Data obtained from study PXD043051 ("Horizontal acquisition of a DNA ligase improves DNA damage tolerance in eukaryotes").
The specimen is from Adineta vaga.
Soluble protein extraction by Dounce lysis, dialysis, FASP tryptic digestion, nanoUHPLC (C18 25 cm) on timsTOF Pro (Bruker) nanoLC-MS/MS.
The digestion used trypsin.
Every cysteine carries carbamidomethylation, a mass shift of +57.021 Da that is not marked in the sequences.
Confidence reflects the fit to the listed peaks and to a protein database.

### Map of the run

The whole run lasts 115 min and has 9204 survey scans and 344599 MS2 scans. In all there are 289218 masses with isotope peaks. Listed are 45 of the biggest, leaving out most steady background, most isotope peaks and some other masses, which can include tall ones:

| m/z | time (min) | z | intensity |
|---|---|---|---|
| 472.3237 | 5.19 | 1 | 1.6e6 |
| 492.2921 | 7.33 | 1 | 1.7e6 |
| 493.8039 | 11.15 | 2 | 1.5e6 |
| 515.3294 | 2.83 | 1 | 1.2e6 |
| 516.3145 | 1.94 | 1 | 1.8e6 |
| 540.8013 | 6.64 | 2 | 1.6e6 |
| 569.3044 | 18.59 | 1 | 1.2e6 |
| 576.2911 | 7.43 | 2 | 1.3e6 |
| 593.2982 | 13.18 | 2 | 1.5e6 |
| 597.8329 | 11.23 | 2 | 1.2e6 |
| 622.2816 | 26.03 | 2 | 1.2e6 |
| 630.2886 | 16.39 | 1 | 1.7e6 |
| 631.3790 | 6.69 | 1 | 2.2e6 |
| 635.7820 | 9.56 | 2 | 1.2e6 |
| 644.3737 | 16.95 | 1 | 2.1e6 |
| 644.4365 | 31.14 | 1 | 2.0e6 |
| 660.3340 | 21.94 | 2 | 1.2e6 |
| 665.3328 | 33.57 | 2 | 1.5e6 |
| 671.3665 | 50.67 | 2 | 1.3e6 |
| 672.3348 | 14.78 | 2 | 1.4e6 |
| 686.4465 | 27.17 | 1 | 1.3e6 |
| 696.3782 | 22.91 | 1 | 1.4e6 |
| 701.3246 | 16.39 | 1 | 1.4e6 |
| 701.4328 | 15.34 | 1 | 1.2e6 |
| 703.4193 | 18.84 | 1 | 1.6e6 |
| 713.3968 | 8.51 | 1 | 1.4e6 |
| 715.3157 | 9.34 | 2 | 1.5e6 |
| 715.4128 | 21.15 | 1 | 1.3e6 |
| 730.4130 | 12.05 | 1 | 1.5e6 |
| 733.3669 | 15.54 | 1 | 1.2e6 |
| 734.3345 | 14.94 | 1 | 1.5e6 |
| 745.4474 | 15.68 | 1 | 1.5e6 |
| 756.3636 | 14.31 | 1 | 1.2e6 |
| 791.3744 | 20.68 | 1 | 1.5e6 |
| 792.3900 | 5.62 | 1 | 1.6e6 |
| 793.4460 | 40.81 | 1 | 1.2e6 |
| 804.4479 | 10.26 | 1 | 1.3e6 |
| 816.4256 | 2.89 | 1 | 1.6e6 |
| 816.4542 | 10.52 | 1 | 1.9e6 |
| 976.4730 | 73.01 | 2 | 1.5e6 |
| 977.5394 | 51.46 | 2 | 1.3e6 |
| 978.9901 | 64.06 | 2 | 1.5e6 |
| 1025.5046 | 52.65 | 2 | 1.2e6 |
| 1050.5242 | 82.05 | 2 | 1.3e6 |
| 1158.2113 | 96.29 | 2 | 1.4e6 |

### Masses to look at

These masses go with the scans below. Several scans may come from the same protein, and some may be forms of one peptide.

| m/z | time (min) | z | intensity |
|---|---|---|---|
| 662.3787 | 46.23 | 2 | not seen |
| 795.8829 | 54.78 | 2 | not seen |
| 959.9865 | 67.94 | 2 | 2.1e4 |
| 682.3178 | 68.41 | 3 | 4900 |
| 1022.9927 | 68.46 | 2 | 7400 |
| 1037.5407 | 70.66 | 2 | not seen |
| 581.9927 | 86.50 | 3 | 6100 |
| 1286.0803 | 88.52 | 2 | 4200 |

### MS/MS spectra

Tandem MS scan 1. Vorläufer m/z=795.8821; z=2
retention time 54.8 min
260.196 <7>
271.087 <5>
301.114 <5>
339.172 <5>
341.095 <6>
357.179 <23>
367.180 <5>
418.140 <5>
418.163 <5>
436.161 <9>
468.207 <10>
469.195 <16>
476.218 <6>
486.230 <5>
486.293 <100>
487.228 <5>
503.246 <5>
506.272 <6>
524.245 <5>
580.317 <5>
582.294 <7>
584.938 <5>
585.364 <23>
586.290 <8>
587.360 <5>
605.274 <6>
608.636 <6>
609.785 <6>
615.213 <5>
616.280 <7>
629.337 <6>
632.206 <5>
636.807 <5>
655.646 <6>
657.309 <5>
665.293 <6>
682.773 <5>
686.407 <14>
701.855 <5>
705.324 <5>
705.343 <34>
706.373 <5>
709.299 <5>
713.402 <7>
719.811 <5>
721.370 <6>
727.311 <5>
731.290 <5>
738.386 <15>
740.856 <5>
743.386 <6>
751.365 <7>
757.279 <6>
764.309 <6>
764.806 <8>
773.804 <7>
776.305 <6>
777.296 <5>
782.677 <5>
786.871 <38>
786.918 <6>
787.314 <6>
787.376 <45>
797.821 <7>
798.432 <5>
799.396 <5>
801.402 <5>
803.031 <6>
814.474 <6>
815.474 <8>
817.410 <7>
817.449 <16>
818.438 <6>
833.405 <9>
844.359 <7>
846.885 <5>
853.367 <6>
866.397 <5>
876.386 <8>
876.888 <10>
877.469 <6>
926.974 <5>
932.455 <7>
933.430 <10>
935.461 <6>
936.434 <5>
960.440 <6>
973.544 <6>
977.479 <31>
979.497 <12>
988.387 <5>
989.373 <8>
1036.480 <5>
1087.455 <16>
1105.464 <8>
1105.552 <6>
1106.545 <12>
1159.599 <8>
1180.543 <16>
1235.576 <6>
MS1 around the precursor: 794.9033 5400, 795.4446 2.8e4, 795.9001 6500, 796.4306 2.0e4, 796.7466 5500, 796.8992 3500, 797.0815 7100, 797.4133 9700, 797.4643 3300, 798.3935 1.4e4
Sequence: QDIEQCMTVPEIK (99%)
Fragment ions: y2 (260.196), y4 (486.293), y5 (585.364), y6 (686.407), y7 (817.449), y8 (977.479), y9 (1105.552), b3 (357.179), b9 (1105.464), y8-NH3 (960.440), b3-H2O (339.172), b4-H2O (468.207), b4-NH3 (469.195), b6-NH3 (757.279), b8-H2O (988.387), b8-NH3 (989.373), b9-H2O (1087.455), precursor-H2O^2 (786.871), precursor-NH3^2 (787.376), int(EQC) (418.140)

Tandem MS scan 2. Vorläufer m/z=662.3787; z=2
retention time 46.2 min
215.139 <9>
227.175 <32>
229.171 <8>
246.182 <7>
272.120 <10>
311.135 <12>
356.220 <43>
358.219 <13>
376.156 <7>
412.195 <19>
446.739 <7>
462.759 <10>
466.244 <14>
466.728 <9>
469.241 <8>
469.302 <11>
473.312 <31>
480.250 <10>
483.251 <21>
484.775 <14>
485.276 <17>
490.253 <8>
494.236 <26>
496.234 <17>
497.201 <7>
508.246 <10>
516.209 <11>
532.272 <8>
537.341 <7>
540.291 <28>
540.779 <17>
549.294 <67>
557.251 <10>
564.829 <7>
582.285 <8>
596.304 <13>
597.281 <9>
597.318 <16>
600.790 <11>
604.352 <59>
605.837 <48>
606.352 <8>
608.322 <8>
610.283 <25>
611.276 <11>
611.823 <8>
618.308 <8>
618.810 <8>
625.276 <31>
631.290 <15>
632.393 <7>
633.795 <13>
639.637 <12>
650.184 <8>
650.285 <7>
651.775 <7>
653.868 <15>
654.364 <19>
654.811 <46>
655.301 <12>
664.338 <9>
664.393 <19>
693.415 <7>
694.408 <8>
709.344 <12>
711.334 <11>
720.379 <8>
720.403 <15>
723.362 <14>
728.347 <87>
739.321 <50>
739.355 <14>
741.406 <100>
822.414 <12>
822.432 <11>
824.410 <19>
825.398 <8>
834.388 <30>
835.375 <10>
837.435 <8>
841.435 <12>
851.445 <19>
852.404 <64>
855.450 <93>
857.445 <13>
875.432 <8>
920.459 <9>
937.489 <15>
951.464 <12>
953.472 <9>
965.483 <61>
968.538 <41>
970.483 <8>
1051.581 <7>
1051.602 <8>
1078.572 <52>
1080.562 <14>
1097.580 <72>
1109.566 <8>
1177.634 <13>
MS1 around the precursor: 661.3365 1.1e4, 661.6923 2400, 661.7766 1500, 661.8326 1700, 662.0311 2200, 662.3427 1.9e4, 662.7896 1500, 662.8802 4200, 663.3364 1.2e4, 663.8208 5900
Sequence: LIELNHMNIVK (99%)
Fragment ions: y2 (246.182), y4 (473.312), y5 (604.352), y6 (741.406), y7 (855.450), y8 (968.538), y8^2 (484.775), y9 (1097.580), y9^2 (549.294), y10^2 (605.837), b2 (227.175), b3 (356.220), b4 (469.302), b6 (720.403), b7 (851.445), b8 (965.483), b8^2 (483.251), b9 (1078.572), b10 (1177.634), y9-NH3 (1080.562), y9-H2O^2 (540.291), y9-NH3^2 (540.779), y10-NH3^2 (597.318), a8 (937.489), precursor-NH3^2 (653.868), int(ELNH) (494.236), int(LNHM) (496.234), y8^2 M+1 (485.276), precursor-NH3^2 M+1 (654.364)

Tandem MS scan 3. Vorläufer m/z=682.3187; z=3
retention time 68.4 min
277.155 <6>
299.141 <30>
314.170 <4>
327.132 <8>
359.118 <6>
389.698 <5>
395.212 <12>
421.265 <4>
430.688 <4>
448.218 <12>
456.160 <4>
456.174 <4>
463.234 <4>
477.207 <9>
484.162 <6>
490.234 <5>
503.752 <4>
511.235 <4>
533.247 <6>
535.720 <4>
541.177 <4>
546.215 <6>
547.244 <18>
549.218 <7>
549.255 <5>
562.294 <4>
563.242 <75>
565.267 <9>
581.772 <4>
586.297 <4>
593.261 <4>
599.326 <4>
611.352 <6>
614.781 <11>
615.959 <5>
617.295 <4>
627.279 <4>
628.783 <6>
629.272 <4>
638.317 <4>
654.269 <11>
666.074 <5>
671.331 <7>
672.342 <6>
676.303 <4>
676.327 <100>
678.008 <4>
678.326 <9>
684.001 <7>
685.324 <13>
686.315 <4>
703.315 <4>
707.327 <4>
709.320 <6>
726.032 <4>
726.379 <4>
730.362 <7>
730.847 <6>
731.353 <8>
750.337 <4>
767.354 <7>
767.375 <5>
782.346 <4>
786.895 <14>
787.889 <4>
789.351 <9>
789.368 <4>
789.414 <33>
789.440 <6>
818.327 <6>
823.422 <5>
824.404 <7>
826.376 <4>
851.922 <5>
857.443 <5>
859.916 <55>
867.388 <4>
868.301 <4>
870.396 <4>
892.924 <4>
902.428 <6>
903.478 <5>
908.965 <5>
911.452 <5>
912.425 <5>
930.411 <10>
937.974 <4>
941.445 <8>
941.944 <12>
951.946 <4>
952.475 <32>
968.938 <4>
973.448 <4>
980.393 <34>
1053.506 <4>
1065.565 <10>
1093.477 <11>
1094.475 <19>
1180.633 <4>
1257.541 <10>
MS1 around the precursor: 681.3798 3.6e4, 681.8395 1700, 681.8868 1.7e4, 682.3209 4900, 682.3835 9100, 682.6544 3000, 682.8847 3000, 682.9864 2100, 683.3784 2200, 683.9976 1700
Sequence: YYADCHGIIYIIDSADR (99%)
Fragment ions: y4 (448.218), y5 (563.242), y6 (676.327), y7 (789.414), y7^2 (395.212), y8 (952.475), y9 (1065.565), y14^2 (824.404), y15^2 (859.916), y16^2 (941.445), b2 (327.132), b8 (980.393), b9 (1093.477), b9^2 (547.244), b10^2 (628.783), b11^2 (685.324), y5-NH3 (546.215), b11-H2O^2 (676.303), a2 (299.141), int(IY) (277.155), int(ADCH) (484.162), y16^2 M+1 (941.944)

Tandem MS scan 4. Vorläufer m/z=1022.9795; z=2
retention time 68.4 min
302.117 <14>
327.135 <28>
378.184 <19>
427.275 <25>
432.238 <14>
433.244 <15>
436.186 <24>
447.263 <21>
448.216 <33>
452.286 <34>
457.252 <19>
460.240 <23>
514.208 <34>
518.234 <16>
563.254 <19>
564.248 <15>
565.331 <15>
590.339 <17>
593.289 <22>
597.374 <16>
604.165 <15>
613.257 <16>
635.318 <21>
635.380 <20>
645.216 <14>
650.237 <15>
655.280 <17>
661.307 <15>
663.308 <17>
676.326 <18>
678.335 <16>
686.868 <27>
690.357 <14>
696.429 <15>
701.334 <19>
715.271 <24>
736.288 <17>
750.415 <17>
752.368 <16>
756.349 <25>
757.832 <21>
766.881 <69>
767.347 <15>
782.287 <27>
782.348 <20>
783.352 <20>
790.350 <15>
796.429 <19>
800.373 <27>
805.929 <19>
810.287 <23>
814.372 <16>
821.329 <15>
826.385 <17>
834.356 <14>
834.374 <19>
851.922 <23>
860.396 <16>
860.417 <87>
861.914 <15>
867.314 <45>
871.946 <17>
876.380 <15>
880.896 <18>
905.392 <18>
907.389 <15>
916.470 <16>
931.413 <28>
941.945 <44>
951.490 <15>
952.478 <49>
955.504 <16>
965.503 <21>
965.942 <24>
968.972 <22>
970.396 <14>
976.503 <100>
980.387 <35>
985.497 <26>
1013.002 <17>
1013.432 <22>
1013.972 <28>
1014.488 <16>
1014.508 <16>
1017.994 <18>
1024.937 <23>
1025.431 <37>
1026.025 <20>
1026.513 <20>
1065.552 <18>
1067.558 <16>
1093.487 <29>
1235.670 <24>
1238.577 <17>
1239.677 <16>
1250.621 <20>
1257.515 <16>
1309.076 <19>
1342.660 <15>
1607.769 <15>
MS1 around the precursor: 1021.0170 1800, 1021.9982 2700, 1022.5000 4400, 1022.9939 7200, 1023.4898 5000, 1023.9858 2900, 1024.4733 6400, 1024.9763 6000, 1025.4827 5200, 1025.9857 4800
The same neutral mass as scan 3, at another charge and at about the same time. The peaks in common include that scan's b2, b8, b9, y4, y6, y8 and y9.
Sequence: YYADCHGIIYIIDSADR (99%)
Fragment ions: y4 (448.216), y6 (676.326), y8 (952.478), y9 (1065.552), y11 (1235.670), y12^2 (686.868), y13^2 (766.881), b2 (327.135), b6 (810.287), b7 (867.314), b8 (980.387), b9 (1093.487), precursor-H2O^2 (1013.972)

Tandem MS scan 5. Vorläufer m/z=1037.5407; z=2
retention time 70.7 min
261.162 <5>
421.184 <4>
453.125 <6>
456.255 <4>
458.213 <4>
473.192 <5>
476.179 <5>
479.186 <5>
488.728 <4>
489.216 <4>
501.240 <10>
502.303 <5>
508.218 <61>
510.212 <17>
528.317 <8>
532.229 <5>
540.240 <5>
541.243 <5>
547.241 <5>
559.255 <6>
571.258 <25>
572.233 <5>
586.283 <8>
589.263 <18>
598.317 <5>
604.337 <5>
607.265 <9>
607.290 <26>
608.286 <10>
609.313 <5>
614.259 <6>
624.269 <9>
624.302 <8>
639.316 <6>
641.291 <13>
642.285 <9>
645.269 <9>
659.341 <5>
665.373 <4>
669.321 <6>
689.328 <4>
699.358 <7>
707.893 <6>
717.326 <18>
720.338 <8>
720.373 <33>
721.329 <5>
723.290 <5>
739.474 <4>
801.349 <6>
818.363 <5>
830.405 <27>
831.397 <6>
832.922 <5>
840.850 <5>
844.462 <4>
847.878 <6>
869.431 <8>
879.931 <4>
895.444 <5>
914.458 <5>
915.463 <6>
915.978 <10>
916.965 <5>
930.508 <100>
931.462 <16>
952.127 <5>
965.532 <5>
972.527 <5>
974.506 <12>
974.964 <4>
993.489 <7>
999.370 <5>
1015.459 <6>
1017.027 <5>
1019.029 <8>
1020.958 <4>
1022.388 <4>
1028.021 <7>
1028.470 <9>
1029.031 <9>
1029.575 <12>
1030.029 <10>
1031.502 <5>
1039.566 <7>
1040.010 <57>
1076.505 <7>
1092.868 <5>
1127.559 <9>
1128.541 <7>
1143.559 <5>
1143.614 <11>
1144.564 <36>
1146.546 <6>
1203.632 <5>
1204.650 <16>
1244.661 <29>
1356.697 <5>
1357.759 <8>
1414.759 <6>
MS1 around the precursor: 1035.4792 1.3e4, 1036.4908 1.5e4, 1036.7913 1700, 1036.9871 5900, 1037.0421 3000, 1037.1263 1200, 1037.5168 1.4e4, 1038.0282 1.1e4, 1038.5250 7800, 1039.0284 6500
Sequence: MIQSEQLTNVPLLVSCNK (99%)
Fragment ions: y3 (421.184), y4 (508.218), y5 (607.290), y6 (720.373), y8 (930.508), y9 (1029.575), y10 (1143.614), y11 (1244.661), y12 (1357.759), y16^2 (915.463), b5 (589.263), b6 (717.326), b7 (830.405), b8 (931.462), b10 (1144.564), b5-H2O (571.258), b5-NH3 (572.233), b9-NH3 (1028.470), b10-NH3 (1127.559), a6 (689.328), precursor-NH3^2 (1029.031)

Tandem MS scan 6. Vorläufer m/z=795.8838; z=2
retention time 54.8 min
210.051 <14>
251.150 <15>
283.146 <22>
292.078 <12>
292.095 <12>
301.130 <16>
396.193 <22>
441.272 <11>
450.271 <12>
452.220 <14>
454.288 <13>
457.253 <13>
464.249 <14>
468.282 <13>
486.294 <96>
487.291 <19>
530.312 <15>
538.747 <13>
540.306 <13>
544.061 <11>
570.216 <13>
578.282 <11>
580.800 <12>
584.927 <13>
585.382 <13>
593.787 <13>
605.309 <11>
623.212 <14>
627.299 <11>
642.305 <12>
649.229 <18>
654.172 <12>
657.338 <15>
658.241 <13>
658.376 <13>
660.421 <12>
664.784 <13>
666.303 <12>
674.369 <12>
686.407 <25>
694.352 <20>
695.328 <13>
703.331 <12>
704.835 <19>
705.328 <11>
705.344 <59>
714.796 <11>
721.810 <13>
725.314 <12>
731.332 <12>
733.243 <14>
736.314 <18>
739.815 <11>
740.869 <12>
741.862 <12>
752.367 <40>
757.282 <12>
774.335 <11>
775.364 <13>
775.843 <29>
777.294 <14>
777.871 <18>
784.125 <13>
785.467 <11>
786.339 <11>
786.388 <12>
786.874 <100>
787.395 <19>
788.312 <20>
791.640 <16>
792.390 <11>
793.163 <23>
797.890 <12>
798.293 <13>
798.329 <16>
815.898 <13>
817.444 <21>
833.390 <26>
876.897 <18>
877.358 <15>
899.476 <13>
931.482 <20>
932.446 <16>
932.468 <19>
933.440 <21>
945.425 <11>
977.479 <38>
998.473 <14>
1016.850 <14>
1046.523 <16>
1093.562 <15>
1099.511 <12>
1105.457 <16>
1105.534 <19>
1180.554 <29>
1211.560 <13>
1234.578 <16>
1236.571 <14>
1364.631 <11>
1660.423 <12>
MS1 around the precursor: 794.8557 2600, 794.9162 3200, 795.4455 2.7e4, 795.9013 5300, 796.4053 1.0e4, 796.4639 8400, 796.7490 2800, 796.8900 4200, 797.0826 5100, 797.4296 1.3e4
Same precursor as scan 1 and at about the same time. Recurring here: scan 1's b9, y4, y6, y7, y8 and y9.
Sequence: QDIEQCMTVPEIK (99%)
Fragment ions: y4 (486.294), y6 (686.407), y7 (817.444), y8 (977.479), y9 (1105.534), y10 (1234.578), b9 (1105.457), y4-H2O (468.282), b6-NH3 (757.282), precursor-H2O^2 (786.874)

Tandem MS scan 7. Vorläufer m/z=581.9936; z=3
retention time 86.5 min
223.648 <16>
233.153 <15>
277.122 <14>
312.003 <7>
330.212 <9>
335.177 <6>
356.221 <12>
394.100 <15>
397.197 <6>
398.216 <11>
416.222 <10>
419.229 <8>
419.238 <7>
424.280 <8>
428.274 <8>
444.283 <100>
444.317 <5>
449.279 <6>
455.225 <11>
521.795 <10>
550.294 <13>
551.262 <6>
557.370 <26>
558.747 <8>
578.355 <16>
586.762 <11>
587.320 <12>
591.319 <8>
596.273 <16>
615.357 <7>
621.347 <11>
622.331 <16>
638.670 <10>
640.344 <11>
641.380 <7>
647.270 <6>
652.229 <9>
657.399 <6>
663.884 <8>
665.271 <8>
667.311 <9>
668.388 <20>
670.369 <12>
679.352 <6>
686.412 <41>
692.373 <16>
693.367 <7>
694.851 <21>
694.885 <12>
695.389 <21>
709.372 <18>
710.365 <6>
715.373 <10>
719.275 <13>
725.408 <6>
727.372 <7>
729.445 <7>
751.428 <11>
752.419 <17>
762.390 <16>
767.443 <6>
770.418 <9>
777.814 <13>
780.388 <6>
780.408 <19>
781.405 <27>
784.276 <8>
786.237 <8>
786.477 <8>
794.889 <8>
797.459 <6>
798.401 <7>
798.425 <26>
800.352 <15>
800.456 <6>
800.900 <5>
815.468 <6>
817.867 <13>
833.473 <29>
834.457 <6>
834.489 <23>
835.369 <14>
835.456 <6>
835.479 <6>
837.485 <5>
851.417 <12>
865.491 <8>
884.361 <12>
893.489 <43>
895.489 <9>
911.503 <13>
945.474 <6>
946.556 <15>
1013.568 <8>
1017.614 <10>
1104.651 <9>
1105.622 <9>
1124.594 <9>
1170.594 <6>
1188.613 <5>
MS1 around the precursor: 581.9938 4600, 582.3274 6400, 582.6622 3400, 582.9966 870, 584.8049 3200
Sequence: ELLFHSALFEIPSLK (99%)
Fragment ions: y4 (444.283), y5 (557.370), y6 (686.412), y7 (833.473), y8 (946.556), y9 (1017.614), y10 (1104.651), y11^2 (621.347), y12^2 (694.885), y13^2 (751.428), b3 (356.221), b5 (640.344), b6 (727.372), b7 (798.425), b8 (911.503), y6-H2O (668.388), y7-H2O (815.468), b5-H2O (622.331), b6-H2O (709.372), b7-H2O (780.408), b8-H2O (893.489), a7 (770.418), int(SALF) (419.229), y12^2 M+1 (695.389)

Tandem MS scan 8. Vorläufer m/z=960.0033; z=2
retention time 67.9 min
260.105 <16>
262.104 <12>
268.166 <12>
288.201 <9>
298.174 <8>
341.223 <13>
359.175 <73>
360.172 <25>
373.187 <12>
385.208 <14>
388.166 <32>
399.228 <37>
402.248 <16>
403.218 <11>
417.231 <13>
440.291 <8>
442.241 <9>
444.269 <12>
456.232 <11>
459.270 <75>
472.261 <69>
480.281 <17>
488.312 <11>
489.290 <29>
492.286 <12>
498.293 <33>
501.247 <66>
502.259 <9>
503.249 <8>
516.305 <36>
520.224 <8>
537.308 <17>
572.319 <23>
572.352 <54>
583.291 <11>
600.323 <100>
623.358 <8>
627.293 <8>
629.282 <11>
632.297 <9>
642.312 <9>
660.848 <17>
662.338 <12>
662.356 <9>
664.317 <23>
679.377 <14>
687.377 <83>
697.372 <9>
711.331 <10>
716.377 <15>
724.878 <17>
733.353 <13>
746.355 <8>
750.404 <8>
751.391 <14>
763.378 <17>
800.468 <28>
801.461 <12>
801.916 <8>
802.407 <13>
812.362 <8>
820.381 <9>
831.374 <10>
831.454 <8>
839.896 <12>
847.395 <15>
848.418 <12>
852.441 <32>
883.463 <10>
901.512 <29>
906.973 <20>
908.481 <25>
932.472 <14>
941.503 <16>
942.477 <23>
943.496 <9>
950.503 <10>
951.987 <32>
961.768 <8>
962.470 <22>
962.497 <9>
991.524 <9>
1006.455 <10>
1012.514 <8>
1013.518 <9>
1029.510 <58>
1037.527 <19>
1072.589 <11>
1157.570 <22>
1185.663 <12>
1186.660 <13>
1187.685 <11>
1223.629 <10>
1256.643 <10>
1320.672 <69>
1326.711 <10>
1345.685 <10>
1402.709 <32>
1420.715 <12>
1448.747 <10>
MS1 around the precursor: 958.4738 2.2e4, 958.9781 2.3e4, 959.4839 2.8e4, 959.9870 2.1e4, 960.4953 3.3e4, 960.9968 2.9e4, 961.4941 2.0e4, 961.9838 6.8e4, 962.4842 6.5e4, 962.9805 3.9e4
Sequence: ITTTVGCNIGTIDIGNIR selected as M+1 (99%)
Fragment ions: y2 (288.201), y3 (402.248), y4 (459.270), y5 (572.352), y6 (687.377), y7 (800.468), y8 (901.512), y11 (1185.663), y12 (1345.685), y13 (1402.709), y14^2 (751.391), y15^2 (801.916), y16^2 (852.441), b4 (417.231), b5 (516.305), b7 (733.353), b8 (847.395), y4-NH3 (442.241), y9-NH3 (941.503), b3-H2O (298.174), b4-H2O (399.228), b5-H2O (498.293), b9-H2O (942.477), precursor-H2O^2 (950.503), int(CNI) (388.166), int(TTTV) (403.218), y11 M+1 (1186.660)

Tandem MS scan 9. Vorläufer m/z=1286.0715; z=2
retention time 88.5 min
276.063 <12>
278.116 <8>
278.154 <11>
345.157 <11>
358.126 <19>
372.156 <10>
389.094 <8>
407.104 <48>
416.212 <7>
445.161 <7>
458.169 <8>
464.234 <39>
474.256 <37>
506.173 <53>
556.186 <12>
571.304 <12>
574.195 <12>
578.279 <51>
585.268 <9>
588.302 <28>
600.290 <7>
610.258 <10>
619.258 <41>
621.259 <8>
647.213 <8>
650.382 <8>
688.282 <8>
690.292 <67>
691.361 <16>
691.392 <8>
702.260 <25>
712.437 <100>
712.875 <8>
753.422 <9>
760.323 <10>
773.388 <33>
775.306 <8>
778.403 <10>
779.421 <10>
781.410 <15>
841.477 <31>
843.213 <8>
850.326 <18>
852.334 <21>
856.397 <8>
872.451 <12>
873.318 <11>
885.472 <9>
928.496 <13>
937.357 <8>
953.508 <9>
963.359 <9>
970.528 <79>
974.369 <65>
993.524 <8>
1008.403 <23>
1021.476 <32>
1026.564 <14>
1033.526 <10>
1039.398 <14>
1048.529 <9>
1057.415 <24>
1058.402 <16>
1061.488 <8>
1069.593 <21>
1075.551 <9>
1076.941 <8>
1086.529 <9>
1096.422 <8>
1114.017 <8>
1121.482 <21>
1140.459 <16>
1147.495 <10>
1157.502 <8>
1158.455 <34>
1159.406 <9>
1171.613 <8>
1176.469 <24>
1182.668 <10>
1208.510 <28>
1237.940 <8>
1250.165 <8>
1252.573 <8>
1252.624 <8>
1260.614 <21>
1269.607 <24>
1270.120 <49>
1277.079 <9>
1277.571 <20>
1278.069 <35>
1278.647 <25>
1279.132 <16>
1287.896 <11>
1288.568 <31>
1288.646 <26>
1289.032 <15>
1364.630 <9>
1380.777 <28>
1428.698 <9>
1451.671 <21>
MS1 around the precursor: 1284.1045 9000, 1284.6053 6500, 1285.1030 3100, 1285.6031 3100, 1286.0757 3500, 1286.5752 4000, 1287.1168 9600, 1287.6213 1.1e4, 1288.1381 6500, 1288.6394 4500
Sequence: DCMVLACSALSGDGINESINWMK (99%)
Fragment ions: y2 (278.154), y3 (464.234), y4 (578.279), y5 (691.361), y6 (778.403), y8 (1021.476), b2 (276.063), b3 (407.104), b4 (506.173), b5 (619.258), b6 (690.292), b7 (850.326), b8 (937.357), b9 (1008.403), b10 (1121.482), b11 (1208.510), b3-H2O (389.094), precursor-H2O^2 (1277.079), precursor-NH3^2 (1277.571), int(LAC) (345.157), precursor-NH3^2 M+1 (1278.069)

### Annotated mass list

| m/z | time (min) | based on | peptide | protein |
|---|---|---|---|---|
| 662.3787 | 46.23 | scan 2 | LIELNHMNIVK | Protein kinase domain-containing protein (A0A813PPR6) |
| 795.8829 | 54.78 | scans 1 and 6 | QDIEQCMTVPEIK | ADP-ribosylation factor-related protein 1 (A0A814UY55) |
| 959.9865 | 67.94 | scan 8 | ITTTVGCNIGTIDIGNIR selected as M+1 | ADP-ribosylation factor-related protein 1 (A0A814UY55) |
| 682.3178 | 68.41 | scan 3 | YYADCHGIIYIIDSADR | ADP-ribosylation factor-related protein 1 (A0A814UY55) |
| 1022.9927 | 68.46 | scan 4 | YYADCHGIIYIIDSADR | ADP-ribosylation factor-related protein 1 (A0A814UY55) |
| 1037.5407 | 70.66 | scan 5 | MIQSEQLTNVPLLVSCNK | ADP-ribosylation factor-related protein 1 (A0A814UY55) |
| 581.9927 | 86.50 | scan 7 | ELLFHSALFEIPSLK | Protein kinase domain-containing protein (A0A813PPR6) |
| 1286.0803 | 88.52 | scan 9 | DCMVLACSALSGDGINESINWMK | ADP-ribosylation factor-related protein 1 (A0A814UY55) |

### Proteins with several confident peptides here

- Scans 1, 3, 4, 5, 6, 8 and 9: 5 peptides of ADP-ribosylation factor-related protein 1 (EDS130_LOCUS9098, A0A814UY55, Adineta ricciae). These scans cover residues 53-70, 89-105, 118-148 and 162-184 of its 202 residues.
- Scans 2 and 7: 2 peptides of Protein kinase domain-containing protein (XAT740_LOCUS795, A0A813PPR6, Adineta ricciae). These scans cover residues 113-123 and 316-330 of its 672 residues.